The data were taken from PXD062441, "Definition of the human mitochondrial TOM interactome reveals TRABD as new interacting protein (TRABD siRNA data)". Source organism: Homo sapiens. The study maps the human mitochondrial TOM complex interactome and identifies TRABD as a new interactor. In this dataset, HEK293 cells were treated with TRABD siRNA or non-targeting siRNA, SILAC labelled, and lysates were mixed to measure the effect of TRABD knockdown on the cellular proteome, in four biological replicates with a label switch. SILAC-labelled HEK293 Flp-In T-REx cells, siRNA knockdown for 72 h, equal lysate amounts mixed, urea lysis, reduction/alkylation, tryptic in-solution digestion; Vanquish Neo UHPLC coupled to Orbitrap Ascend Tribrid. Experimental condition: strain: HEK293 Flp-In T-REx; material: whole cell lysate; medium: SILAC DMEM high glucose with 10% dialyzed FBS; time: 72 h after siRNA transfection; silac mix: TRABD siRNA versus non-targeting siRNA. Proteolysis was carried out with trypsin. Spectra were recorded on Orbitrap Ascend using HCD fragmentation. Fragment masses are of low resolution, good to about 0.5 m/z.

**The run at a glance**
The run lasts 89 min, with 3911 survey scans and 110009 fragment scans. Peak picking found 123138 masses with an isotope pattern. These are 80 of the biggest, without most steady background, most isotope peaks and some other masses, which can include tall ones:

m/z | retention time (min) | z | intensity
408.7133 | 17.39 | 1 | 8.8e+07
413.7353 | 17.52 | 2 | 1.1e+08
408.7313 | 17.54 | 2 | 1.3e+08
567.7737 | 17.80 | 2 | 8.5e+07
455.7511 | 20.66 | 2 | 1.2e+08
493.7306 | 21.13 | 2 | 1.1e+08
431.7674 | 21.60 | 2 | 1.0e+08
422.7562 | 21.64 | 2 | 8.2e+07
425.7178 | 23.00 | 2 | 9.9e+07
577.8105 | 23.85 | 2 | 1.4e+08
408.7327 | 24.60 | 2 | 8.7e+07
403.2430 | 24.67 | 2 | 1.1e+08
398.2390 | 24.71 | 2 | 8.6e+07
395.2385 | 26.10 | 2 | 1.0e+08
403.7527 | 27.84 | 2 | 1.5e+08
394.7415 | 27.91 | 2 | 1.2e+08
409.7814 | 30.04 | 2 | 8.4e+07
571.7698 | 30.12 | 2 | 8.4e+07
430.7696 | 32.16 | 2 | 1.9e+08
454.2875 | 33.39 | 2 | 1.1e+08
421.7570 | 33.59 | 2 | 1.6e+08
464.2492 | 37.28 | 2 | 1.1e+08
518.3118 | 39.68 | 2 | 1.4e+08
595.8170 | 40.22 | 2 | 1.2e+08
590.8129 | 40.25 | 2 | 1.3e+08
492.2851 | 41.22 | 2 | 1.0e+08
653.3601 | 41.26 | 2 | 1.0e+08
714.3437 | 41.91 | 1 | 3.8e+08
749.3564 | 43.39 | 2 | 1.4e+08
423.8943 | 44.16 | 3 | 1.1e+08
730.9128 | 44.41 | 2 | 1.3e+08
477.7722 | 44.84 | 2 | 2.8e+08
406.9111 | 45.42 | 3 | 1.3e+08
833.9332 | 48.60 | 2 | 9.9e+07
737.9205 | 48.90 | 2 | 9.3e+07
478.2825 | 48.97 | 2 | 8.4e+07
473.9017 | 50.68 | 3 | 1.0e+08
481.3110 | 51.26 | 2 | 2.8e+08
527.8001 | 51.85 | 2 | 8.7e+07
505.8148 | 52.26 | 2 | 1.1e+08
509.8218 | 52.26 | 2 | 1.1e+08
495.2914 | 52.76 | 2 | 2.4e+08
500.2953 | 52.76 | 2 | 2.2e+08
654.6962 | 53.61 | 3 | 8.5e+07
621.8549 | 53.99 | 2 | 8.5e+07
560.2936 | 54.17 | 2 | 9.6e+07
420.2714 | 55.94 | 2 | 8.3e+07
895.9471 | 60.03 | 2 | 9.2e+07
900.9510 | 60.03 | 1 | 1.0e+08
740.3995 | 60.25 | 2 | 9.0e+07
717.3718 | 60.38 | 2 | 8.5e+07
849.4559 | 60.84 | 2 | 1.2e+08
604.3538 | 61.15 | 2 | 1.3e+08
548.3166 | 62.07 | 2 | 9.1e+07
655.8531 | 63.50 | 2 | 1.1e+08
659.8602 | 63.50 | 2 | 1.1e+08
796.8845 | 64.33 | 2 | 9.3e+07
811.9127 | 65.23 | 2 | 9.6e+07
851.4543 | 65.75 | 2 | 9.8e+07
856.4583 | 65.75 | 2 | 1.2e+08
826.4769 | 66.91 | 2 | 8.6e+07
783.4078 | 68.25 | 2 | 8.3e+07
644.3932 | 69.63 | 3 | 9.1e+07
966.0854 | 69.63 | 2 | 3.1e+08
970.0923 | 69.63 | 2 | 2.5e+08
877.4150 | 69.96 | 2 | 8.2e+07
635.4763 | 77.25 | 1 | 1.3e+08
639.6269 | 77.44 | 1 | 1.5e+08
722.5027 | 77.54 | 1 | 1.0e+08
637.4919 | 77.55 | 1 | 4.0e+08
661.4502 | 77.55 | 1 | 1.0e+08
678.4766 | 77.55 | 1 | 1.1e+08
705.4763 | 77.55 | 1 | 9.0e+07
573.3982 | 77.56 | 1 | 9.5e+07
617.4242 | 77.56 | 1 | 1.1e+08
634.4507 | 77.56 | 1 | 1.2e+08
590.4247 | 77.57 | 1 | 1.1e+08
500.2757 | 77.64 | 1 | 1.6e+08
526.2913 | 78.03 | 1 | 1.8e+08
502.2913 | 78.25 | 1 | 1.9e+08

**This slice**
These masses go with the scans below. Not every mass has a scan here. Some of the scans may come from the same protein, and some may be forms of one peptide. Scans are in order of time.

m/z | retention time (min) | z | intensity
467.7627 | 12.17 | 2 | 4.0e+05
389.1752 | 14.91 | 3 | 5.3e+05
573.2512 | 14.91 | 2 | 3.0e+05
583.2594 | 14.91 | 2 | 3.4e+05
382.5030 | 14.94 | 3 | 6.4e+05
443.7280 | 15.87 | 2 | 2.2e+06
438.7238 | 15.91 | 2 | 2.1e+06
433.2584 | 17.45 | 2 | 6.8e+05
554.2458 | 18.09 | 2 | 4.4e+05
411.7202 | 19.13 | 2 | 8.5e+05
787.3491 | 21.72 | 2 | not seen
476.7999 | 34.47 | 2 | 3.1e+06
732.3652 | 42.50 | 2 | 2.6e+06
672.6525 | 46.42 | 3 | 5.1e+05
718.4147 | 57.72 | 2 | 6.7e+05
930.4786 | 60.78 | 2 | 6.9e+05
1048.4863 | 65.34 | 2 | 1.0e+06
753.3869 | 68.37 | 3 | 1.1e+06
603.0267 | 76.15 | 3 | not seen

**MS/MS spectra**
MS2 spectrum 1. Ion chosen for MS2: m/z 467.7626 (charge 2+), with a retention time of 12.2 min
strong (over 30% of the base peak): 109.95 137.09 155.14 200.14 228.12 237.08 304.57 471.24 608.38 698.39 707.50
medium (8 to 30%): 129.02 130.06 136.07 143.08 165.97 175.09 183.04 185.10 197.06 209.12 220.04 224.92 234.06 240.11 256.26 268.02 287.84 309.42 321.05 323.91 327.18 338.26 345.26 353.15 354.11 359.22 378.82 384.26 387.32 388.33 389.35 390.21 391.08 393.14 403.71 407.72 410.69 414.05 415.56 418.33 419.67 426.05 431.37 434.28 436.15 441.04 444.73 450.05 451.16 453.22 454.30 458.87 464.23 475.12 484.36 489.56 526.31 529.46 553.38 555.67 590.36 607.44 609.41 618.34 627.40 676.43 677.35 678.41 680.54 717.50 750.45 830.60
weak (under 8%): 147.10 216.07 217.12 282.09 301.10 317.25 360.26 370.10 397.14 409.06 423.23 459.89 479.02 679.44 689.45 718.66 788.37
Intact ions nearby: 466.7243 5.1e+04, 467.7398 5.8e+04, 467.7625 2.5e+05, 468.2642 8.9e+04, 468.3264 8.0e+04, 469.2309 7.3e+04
Annotation:
| m/z | ion |
|---|---|
| 155.14 | y(1) |
| 256.26 | y(2) |
| 384.26 | y(4) |
| 471.24 | y(5) |
| 608.38 | y(6) |
| 707.50 | y(7) |
| 228.12 | b(2) |
| 464.23 | b(4) |
| 137.09 | y(1)-H2O |
| 453.22 | y(5)-H2O |
| 454.30 | y(5)-NH3 |
| 689.45 | y(7)-H2O |
| 200.14 | a(2) |
| 304.57 | y(6)++ or b(6)++ |
| 327.18 | y(3) or b(3) |
| 590.36 | b(6)-H2O or y(6)-H2O |
| 458.87 | parent-H2O++ |
| 109.95 | Imm-H |
| 609.41 | y(6) isotope |
Plausible peptides:
1) NLVHSGATK[Label:13C(6)15N(2)], 0.99
Source protein: Bleomycin hydrolase (BLMH, Q13867)

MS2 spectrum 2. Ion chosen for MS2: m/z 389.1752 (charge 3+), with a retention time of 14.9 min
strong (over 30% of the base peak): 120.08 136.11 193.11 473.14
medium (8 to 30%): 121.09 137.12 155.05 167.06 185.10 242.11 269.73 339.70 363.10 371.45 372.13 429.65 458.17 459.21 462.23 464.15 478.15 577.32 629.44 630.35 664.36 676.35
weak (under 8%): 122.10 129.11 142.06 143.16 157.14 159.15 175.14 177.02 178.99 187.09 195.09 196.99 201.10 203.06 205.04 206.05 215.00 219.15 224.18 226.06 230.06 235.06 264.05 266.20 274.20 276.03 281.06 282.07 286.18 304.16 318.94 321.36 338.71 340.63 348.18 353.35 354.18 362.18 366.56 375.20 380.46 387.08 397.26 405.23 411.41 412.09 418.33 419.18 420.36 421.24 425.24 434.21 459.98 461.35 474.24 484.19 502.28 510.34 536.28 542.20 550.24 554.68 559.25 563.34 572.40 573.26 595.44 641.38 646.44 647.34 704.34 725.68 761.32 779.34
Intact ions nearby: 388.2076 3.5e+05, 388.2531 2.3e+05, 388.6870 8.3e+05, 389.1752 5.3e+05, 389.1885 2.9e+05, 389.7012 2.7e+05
Annotation:
| m/z | ion |
|---|---|
| 185.10 | y(1) |
| 242.11 | y(2) |
| 462.23 | y(4) |
| 577.32 | y(5) |
| 429.65 | y(7)++ |
| 473.14 | y(8)++ |
| 704.34 | b(6) |
| 761.32 | b(7) |
| 167.06 | y(1)-H2O |
| 193.11 | a(2) |
| 372.13 | y(6)++ or b(7)-H2O++ |
| 136.11 | Imm-Y |
Plausible peptides:
1) GYSDR[Label:13C(6)15N(4)]DGYGR[Label:13C(6)15N(4)], 0.99
Source protein: RNA-binding motif protein, X chromosome (RBMX, P38159)

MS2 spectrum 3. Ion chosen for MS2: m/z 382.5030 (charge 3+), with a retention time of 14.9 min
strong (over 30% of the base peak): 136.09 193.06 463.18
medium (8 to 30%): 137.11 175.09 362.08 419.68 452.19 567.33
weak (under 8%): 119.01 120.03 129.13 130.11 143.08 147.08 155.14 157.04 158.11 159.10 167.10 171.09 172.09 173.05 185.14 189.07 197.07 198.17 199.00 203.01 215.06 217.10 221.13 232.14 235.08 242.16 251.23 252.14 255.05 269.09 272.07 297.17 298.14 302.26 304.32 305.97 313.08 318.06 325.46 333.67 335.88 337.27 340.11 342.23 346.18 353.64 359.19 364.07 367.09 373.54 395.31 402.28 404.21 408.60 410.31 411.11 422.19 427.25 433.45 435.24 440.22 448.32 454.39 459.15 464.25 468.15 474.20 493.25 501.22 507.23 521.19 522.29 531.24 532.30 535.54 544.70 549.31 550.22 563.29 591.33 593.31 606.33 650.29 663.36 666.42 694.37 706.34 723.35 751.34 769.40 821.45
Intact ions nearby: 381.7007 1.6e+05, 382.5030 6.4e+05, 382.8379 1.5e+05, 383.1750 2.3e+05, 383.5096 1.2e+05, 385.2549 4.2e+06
Annotation:
| m/z | ion |
|---|---|
| 175.09 | y(1) |
| 232.14 | y(2) |
| 452.19 | y(4) |
| 567.33 | y(5) |
| 723.35 | y(6) |
| 362.08 | y(6)++ |
| 419.68 | y(7)++ |
| 463.18 | y(8)++ |
| 221.13 | b(2) |
| 694.37 | b(6) |
| 751.34 | b(7) |
| 193.06 | a(2) |
| 136.09 | Imm-Y |
Plausible peptides:
1) GYSDRDGYGR, 0.99
Source protein: RNA-binding motif protein, X chromosome (RBMX, P38159)

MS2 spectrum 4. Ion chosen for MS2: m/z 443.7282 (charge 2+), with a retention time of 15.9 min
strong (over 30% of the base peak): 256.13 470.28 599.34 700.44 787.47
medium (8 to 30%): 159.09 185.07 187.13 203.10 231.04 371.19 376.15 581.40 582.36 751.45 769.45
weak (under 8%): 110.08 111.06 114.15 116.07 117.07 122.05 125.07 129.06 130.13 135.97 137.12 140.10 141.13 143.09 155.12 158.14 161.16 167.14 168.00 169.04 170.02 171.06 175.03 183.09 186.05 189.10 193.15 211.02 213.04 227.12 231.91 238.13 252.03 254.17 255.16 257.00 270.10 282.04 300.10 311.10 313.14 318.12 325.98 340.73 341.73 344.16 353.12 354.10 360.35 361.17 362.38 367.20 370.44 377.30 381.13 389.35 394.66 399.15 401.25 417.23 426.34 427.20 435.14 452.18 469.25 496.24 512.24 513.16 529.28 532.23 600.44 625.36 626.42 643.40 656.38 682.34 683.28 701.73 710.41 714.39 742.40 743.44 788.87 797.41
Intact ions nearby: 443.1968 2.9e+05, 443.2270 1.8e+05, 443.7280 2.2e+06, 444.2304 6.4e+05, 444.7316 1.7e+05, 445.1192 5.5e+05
Annotation:
| m/z | ion |
|---|---|
| 185.07 | y(1) |
| 256.13 | y(2) |
| 371.19 | y(3) |
| 470.28 | y(4) |
| 599.34 | y(5) |
| 700.44 | y(6) |
| 787.47 | y(7) |
| 187.13 | b(2) |
| 417.23 | b(4) |
| 167.14 | y(1)-H2O |
| 238.13 | y(2)-H2O |
| 581.40 | y(5)-H2O |
| 682.34 | y(6)-H2O |
| 769.45 | y(7)-H2O |
| 169.04 | b(2)-H2O |
| 270.10 | b(3)-H2O |
| 159.09 | a(2) |
| 600.44 | y(5) isotope |
Plausible peptides:
1) VSTEVDAR[Label:13C(6)15N(4)], 0.99
Source protein: Transaldolase (TALDO1, P37837)

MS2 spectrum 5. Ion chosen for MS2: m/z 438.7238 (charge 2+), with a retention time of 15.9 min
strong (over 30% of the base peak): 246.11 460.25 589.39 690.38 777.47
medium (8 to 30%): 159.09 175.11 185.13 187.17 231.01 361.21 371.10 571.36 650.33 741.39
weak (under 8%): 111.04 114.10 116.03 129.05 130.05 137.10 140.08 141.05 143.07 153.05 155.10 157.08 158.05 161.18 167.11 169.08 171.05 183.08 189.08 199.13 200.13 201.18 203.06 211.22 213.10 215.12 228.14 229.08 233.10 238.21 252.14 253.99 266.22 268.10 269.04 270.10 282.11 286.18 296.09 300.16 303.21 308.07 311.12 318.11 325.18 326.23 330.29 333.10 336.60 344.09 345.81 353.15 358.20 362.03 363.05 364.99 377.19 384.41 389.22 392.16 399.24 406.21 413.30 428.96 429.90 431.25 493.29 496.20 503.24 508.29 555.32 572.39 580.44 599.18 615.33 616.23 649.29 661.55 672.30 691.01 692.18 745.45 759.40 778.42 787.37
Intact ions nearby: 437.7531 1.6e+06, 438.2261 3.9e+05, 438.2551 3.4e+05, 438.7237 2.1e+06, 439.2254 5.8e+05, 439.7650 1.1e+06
Against scan 4, the neutral mass is about 10.01 Da lighter. The peaks in common include that scan's b(2). Shifted by that mass: scan 4's y(1) to 175.11, y(2) to 246.11, y(3) to 361.21, y(4) to 460.25, y(5) to 589.39.
Annotation:
| m/z | ion |
|---|---|
| 175.11 | y(1) |
| 246.11 | y(2) |
| 361.21 | y(3) |
| 460.25 | y(4) |
| 231.01 | y(4)++ |
| 589.39 | y(5) |
| 690.38 | y(6) |
| 777.47 | y(7) |
| 187.17 | b(2) |
| 228.14 | y(2)-H2O |
| 571.36 | y(5)-H2O |
| 759.40 | y(7)-H2O |
| 169.08 | b(2)-H2O |
| 399.24 | b(4)-H2O |
| 159.09 | a(2) |
| 362.03 | y(3) isotope |
| 778.42 | y(7) isotope |
Plausible peptides:
1) VSTEVDAR, 0.99
Source protein: Transaldolase (TALDO1, P37837)

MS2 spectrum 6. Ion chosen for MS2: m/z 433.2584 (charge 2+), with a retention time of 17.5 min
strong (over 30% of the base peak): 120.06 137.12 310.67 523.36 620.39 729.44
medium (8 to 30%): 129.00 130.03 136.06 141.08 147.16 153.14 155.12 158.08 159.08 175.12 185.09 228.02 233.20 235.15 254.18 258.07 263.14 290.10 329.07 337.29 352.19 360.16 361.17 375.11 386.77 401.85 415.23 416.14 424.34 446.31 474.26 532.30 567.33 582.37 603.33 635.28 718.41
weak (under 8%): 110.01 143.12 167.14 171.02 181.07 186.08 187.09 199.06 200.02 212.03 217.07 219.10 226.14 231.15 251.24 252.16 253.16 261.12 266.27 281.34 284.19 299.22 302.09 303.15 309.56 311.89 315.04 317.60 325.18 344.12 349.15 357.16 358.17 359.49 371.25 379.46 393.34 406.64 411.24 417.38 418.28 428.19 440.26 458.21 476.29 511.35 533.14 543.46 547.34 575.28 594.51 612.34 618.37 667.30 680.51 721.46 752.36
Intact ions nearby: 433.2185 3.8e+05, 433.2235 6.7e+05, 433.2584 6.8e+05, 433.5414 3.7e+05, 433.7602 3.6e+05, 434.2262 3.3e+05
Annotation:
| m/z | ion |
|---|---|
| 155.12 | y(1) |
| 254.18 | y(2) |
| 325.18 | y(3) |
| 440.26 | y(4) |
| 511.35 | y(5) |
| 582.37 | y(6) |
| 729.44 | y(7) |
| 284.19 | b(2) |
| 612.34 | b(6) |
| 137.12 | y(1)-H2O |
| 266.27 | b(2)-H2O |
| 337.29 | b(3)-H2O |
| 523.36 | b(5)-H2O |
| 424.34 | parent-H2O++ |
| 120.06 | Imm-F |
Plausible peptides:
1) K[Label:13C(6)15N(2)]FAADAVK[Label:13C(6)15N(2)], 0.99
Source protein: Transaldolase (TALDO1, P37837)

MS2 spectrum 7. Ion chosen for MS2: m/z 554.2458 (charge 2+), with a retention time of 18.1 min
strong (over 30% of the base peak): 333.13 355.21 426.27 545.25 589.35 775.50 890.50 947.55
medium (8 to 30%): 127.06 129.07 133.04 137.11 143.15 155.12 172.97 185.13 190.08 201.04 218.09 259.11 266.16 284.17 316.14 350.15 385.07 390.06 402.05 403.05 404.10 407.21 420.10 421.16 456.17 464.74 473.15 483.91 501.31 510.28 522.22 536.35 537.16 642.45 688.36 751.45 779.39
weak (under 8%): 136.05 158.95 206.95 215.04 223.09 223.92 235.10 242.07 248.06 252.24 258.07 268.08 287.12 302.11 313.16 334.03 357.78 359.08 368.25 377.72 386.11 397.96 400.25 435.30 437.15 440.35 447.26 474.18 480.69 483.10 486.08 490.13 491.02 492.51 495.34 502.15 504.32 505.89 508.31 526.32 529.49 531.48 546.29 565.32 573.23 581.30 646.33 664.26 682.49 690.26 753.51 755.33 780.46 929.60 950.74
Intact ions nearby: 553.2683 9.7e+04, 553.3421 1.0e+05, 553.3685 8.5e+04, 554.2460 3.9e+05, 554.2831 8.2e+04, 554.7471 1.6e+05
Annotation:
| m/z | ion |
|---|---|
| 155.12 | y(1) |
| 284.17 | y(2) |
| 355.21 | y(3) |
| 426.27 | y(4) |
| 589.35 | y(5) |
| 688.36 | y(6) |
| 775.50 | y(7) |
| 890.50 | y(8) |
| 947.55 | y(9) |
| 218.09 | b(2) |
| 333.13 | b(3) |
| 420.10 | b(4) |
| 137.11 | y(1)-H2O |
| 266.16 | y(2)-H2O |
| 402.05 | b(4)-H2O |
| 664.26 | b(6)-H2O |
| 133.04 | a(1) |
| 190.08 | a(2) |
| 545.25 | parent-H2O++ |
| 136.05 | Imm-Y |
Plausible peptides:
1) C[Carbamidomethyl]GDSVYAAEK[Label:13C(6)15N(2)], 0.99
Source protein: Cysteine and glycine-rich protein 2 (CSRP2, Q16527)

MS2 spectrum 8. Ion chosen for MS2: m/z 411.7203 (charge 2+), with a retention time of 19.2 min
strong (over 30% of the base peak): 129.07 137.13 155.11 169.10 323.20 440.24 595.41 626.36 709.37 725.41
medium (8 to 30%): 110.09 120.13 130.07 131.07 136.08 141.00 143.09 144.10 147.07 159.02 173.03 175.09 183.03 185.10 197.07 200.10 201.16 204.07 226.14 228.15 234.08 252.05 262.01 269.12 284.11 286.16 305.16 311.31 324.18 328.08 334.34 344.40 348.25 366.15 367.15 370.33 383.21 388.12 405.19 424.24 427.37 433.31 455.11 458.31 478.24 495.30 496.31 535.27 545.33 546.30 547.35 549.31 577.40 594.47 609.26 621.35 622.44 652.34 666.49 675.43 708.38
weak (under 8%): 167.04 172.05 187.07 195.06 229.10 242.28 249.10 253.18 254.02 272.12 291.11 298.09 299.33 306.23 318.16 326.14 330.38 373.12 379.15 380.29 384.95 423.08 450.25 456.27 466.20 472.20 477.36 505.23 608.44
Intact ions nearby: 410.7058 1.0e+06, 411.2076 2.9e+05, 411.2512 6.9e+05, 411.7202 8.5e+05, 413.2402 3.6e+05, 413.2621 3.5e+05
Annotation:
| m/z | ion |
|---|---|
| 155.11 | y(1) |
| 269.12 | y(2) |
| 326.14 | y(3) |
| 440.24 | y(5) |
| 626.36 | y(6) |
| 725.41 | y(7) |
| 197.07 | b(2) |
| 137.13 | y(1)-H2O |
| 609.26 | y(6)-NH3 |
| 708.38 | y(7)-NH3 |
| 169.10 | a(2) |
| 366.15 | y(4)-NH3 or b(3)-NH3 |
| 383.21 | b(3) or y(4) |
| 159.02 | Imm-W |
Plausible peptides:
1) PVWGGGNK[Label:13C(6)15N(2)], 0.99
Source protein: Cysteine and glycine-rich protein 2 (CSRP2, Q16527)

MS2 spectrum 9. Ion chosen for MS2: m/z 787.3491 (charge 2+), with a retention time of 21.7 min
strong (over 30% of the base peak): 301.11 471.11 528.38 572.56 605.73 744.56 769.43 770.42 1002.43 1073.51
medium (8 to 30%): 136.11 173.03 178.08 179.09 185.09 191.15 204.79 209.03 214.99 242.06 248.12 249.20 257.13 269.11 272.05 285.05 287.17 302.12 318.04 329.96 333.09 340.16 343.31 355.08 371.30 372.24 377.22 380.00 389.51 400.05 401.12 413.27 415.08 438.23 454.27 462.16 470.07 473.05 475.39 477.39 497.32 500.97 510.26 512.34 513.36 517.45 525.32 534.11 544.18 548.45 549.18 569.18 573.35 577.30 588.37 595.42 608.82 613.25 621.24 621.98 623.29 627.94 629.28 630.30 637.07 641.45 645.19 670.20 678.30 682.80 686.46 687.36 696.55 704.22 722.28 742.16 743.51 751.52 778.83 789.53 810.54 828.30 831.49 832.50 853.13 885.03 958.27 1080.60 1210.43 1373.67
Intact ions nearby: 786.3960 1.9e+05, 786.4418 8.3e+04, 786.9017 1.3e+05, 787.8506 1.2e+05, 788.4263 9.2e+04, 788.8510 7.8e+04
Annotation:
| m/z | ion |
|---|---|
| 185.09 | y(1) |
| 242.06 | y(2) |
| 645.19 | y(5) |
| 744.56 | y(6) |
| 1002.43 | y(8) |
| 1073.51 | y(9) |
| 1210.43 | y(10) |
| 605.73 | y(10)++ |
| 1373.67 | y(11) |
| 572.56 | b(5) |
| 340.16 | y(3)-NH3 |
| 528.38 | y(9)-H2O++ |
| 173.03 | a(2) |
| 136.11 | Imm-Y |
Plausible peptides:
1) TVYHAEEVQC[Carbamidomethyl]DGR[Label:13C(6)15N(4)], 0.99
Source protein: Cysteine and glycine-rich protein 2 (CSRP2, Q16527)

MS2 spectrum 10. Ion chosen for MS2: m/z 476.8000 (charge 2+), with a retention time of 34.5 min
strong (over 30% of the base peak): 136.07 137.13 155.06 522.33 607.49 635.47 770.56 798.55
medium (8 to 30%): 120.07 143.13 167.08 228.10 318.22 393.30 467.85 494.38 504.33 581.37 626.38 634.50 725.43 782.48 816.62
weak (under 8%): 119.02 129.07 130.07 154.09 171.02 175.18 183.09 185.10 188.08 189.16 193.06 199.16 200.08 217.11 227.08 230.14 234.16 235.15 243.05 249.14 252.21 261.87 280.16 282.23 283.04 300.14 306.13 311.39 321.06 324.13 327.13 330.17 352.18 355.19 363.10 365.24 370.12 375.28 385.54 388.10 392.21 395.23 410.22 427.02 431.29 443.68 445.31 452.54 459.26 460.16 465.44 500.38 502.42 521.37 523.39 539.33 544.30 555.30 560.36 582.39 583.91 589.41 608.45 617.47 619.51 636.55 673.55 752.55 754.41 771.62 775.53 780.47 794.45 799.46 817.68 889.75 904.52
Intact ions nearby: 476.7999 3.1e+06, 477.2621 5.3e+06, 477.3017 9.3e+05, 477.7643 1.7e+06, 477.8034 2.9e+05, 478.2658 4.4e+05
Annotation:
| m/z | ion |
|---|---|
| 155.06 | y(1) |
| 318.22 | y(2) |
| 431.29 | y(3) |
| 560.36 | y(4) |
| 280.16 | b(2) |
| 393.30 | b(3) |
| 522.33 | b(4) |
| 635.47 | b(5) |
| 798.55 | b(6) |
| 375.28 | b(3)-H2O |
| 504.33 | b(4)-H2O |
| 617.47 | b(5)-H2O |
| 780.47 | b(6)-H2O |
| 252.21 | a(2) |
| 365.24 | a(3) |
| 494.38 | a(4) |
| 467.85 | parent-H2O++ |
| 136.07 | Imm-Y |
| 523.39 | b(4) isotope |
| 636.55 | b(5) isotope |
| 799.46 | b(6) isotope |
Plausible peptides:
1) R[Label:13C(6)15N(4)]LIELYK[Label:13C(6)15N(2)], 0.99
Source protein: Transaldolase (TALDO1, P37837)

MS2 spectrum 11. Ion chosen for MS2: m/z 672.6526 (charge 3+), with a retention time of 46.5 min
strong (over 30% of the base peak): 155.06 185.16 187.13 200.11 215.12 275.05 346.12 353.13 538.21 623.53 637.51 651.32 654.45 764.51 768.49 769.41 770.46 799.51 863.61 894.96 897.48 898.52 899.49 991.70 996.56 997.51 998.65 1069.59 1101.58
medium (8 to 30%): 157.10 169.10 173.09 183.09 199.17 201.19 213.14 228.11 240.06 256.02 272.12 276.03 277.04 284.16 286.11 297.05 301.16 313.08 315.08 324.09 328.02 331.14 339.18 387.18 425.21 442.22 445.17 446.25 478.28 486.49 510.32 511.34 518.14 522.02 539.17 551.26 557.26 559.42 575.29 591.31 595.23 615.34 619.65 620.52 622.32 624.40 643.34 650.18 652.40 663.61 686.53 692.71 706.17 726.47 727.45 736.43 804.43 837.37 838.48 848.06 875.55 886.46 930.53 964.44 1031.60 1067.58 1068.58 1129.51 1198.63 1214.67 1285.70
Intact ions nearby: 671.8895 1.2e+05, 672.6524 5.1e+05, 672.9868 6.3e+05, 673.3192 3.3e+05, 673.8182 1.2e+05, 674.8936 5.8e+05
Annotation:
| m/z | ion |
|---|---|
| 155.06 | y(1) |
| 315.08 | y(2) |
| 478.28 | y(3) |
| 591.31 | y(4) |
| 964.44 | y(7) |
| 1101.58 | y(8) |
| 551.26 | y(8)++ |
| 1214.67 | y(9) |
| 1285.70 | y(10) |
| 643.34 | y(10)++ |
| 692.71 | y(11)++ |
| 837.37 | y(14)++ |
| 894.96 | y(15)++ |
| 228.11 | b(2) |
| 615.34 | b(6)-NH3 |
| 200.11 | a(2) |
Plausible peptides:
1) NLDSTTVAIHDEEIYC[Carbamidomethyl]K[Label:13C(6)15N(2)], 0.99
Source protein: Cysteine and glycine-rich protein 2 (CSRP2, Q16527)

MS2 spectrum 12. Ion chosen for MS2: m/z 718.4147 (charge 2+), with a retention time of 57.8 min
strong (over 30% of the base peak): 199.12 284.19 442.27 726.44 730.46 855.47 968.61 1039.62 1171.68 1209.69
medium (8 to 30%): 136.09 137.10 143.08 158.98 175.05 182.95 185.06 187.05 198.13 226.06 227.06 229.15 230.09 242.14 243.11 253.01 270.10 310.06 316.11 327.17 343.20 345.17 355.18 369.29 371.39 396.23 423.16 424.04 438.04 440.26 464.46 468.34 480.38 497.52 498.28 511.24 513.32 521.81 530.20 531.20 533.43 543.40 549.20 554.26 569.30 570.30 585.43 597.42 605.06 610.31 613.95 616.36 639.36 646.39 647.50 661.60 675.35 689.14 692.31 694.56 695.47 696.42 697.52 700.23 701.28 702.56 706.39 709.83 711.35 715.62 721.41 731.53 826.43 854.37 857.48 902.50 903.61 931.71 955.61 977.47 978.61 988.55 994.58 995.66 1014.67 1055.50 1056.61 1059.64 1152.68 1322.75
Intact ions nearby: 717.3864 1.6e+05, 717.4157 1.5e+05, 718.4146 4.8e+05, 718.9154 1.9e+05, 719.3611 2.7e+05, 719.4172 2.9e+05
Annotation:
| m/z | ion |
|---|---|
| 396.23 | y(4) |
| 511.24 | y(5) |
| 639.36 | y(6) |
| 726.44 | y(7) |
| 855.47 | y(8) |
| 968.61 | y(9) |
| 1039.62 | y(10) |
| 1152.68 | y(11) |
| 1209.69 | y(12) |
| 1322.75 | y(13) |
| 227.06 | b(2) |
| 284.19 | b(3) |
| 468.34 | b(5) |
| 199.12 | a(2) |
| 369.29 | a(4) |
Plausible peptides:
1) ILGLAIESQDAGIK[Label:13C(6)15N(2)], 0.99
Source protein: Synaptosomal-associated protein 23 (SNAP23, O00161)

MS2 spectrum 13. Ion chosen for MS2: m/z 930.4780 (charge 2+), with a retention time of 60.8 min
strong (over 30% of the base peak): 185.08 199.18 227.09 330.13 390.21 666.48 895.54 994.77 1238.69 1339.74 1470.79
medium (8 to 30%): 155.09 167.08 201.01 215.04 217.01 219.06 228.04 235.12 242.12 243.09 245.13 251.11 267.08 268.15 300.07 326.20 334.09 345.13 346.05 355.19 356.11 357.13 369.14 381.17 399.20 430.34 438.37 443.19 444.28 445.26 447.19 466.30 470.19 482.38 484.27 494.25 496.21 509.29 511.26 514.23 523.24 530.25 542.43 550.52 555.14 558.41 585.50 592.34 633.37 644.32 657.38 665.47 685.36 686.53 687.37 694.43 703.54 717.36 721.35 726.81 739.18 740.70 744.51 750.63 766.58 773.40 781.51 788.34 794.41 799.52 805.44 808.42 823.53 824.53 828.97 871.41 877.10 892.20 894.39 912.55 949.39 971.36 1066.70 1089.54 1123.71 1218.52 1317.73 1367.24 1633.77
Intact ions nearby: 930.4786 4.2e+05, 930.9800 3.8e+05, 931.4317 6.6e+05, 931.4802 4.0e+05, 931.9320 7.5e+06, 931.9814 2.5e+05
Annotation:
| m/z | ion |
|---|---|
| 155.09 | y(1) |
| 482.38 | y(4) |
| 666.48 | y(6) |
| 781.51 | y(7) |
| 895.54 | y(8) |
| 994.77 | y(9) |
| 1123.71 | y(10) |
| 1238.69 | y(11) |
| 1339.74 | y(12) |
| 1470.79 | y(13) |
| 1633.77 | y(14) |
| 227.09 | b(2) |
| 390.21 | b(3) |
| 199.18 | a(2) |
Plausible peptides:
1) ILYMTDEVNDPSLTIK[Label:13C(6)15N(2)], 0.99
Source protein: Cytochrome c oxidase subunit 2 (MT-CO2, P00403)

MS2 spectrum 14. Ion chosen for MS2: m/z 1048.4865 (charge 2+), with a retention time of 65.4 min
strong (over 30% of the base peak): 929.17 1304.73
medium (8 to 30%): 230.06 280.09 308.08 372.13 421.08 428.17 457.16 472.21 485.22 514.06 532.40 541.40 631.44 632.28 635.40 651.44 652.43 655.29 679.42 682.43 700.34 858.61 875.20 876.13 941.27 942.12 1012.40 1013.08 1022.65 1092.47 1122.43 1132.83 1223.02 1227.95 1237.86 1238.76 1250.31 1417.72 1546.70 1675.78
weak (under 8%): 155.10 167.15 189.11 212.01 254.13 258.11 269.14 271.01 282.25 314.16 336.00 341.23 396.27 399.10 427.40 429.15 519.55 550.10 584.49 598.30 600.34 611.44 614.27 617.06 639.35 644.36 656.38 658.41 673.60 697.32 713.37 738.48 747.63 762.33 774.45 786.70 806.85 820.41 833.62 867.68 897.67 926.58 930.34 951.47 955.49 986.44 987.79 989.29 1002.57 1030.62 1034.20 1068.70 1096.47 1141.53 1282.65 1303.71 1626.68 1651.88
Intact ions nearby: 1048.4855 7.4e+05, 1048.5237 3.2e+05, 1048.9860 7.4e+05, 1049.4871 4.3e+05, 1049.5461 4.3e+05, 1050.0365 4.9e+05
Annotation:
| m/z | ion |
|---|---|
| 632.28 | y(5) |
| 1092.47 | y(9) |
| 1304.73 | y(11) |
| 1417.72 | y(12) |
| 1546.70 | y(13) |
| 1675.78 | y(14) |
| 308.08 | b(2) |
| 421.08 | b(3) |
| 550.10 | b(4) |
| 679.42 | b(5) |
| 167.15 | y(1)-H2O |
| 614.27 | y(5)-H2O |
| 713.37 | y(6)-H2O |
| 700.34 | y(12)-H2O++ |
| 986.44 | b(8)-H2O |
| 280.09 | a(2) |
Plausible peptides:
1) C[Carbamidomethyl]FIEEIPDETMVIGNYR[Label:13C(6)15N(4)], 0.99
Source protein: Transmembrane emp24 domain-containing protein 9 (TMED9, Q9BVK6) (or a close relative)

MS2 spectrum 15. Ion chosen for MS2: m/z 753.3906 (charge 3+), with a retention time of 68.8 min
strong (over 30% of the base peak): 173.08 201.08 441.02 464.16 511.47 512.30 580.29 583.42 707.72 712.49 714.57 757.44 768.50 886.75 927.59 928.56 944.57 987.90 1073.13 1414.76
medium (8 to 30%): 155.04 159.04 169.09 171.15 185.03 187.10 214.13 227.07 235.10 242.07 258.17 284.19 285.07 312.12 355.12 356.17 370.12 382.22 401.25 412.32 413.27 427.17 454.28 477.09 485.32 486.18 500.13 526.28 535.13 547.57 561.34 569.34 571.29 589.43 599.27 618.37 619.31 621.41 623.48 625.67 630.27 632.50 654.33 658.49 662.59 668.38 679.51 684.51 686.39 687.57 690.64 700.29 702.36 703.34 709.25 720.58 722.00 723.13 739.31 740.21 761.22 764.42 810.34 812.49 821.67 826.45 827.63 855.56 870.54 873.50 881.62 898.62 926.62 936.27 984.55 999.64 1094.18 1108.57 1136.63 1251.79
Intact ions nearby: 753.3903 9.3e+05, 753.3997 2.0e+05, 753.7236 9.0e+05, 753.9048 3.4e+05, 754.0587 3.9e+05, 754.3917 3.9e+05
Annotation:
| m/z | ion |
|---|---|
| 155.04 | y(1) |
| 355.12 | y(3) |
| 454.28 | y(4) |
| 511.47 | y(5) |
| 658.49 | y(6) |
| 757.44 | y(7) |
| 870.54 | y(8) |
| 999.64 | y(9) |
| 1136.63 | y(10) |
| 1251.79 | y(11) |
| 1414.76 | y(12) |
| 707.72 | y(12)++ |
| 764.42 | y(13)++ |
| 821.67 | y(14)++ |
| 886.75 | y(15)++ |
| 944.57 | y(16)++ |
| 987.90 | y(17)++ |
| 1073.13 | y(19)++ |
| 171.15 | b(2) |
| 284.19 | b(3) |
| 486.18 | b(5) |
| 599.27 | b(6)-H2O |
| 826.45 | b(8)-H2O |
| 630.27 | b(11)++ or y(16)+++ |
Plausible peptides:
1) LGLSDMNLYDHELVFGVSLK[Label:13C(6)15N(2)], 0.99
Source protein: Bleomycin hydrolase (BLMH, Q13867)

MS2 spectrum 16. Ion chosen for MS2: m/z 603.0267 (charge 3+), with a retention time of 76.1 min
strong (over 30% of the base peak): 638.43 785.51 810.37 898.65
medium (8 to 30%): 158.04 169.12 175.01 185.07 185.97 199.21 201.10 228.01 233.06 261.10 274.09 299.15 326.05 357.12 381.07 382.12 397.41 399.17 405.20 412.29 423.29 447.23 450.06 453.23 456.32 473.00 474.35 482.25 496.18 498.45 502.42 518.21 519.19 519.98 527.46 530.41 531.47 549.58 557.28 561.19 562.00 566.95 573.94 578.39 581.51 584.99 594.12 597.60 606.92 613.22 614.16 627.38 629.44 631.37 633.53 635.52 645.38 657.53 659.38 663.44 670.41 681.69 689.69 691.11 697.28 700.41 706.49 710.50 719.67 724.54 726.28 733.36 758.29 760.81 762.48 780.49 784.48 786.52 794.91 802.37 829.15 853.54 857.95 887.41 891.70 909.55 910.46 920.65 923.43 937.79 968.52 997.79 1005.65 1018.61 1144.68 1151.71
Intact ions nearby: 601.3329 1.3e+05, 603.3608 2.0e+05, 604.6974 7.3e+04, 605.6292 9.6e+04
Annotation:
| m/z | ion |
|---|---|
| 581.51 | y(5) |
| 638.43 | y(6) |
| 785.51 | y(7) |
| 898.65 | y(8) |
| 450.06 | y(8)++ |
| 1144.68 | y(10) |
| 629.44 | y(11)++ |
| 299.15 | b(3) |
| 663.44 | b(6) |
| 810.37 | b(7) |
| 909.55 | b(8) |
| 614.16 | b(11)++ |
| 169.12 | b(2)-NH3 |
| 645.38 | b(6)-H2O |
| 1151.71 | b(10)-H2O |
| 786.52 | y(7) isotope |
| 910.46 | b(8) isotope |
Plausible peptides:
1) NAIDK[Label:13C(6)15N(2)]LFVLFGAEILK[Label:13C(6)15N(2)], 0.99
Source protein: Transaldolase (TALDO1, P37837)

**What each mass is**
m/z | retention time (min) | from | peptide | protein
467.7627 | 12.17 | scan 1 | NLVHSGATK[Label:13C(6)15N(2)] | BLMH
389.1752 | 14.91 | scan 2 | GYSDR[Label:13C(6)15N(4)]DGYGR[Label:13C(6)15N(4)] | RBMX
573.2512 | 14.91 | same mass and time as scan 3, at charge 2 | GYSDRDGYGR | RBMX
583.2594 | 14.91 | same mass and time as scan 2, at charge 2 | GYSDR[Label:13C(6)15N(4)]DGYGR[Label:13C(6)15N(4)] | RBMX
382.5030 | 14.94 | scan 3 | GYSDRDGYGR | RBMX
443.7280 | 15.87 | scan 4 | VSTEVDAR[Label:13C(6)15N(4)] | TALDO1
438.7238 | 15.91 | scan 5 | VSTEVDAR | TALDO1
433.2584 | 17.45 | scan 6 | K[Label:13C(6)15N(2)]FAADAVK[Label:13C(6)15N(2)] | TALDO1
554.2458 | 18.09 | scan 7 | C[Carbamidomethyl]GDSVYAAEK[Label:13C(6)15N(2)] | CSRP2
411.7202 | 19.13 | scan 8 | PVWGGGNK[Label:13C(6)15N(2)] | CSRP2
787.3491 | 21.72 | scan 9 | TVYHAEEVQC[Carbamidomethyl]DGR[Label:13C(6)15N(4)] | CSRP2
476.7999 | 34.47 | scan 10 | R[Label:13C(6)15N(4)]LIELYK[Label:13C(6)15N(2)] | TALDO1
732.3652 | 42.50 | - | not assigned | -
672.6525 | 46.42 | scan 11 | NLDSTTVAIHDEEIYC[Carbamidomethyl]K[Label:13C(6)15N(2)] | CSRP2
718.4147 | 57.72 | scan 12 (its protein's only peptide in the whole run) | ILGLAIESQDAGIK[Label:13C(6)15N(2)] | SNAP23 (rests on one peptide)
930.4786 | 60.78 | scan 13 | ILYMTDEVNDPSLTIK[Label:13C(6)15N(2)] | MT-CO2
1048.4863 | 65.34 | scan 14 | C[Carbamidomethyl]FIEEIPDETMVIGNYR[Label:13C(6)15N(4)] | TMED9 (or a close relative)
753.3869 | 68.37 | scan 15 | LGLSDMNLYDHELVFGVSLK[Label:13C(6)15N(2)] | BLMH
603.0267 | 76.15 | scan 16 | NAIDK[Label:13C(6)15N(2)]LFVLFGAEILK[Label:13C(6)15N(2)] | TALDO1

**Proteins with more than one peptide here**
- Scans 1 and 15: 2 peptides of Bleomycin hydrolase (BLMH, Q13867). These scans cover residues 194-202 and 336-355 of its 455 residues.
- Scans 4, 5, 6, 10 and 16: 4 peptides of Transaldolase (TALDO1, P37837). These scans cover residues 82-97, 103-110, 124-130 and 314-321 of its 337 residues.
- Scans 7, 8, 9 and 11: 4 peptides of Cysteine and glycine-rich protein 2 (CSRP2, Q16527). These scans cover residues 2-9, 16-28, 43-59 and 122-131 of its 193 residues.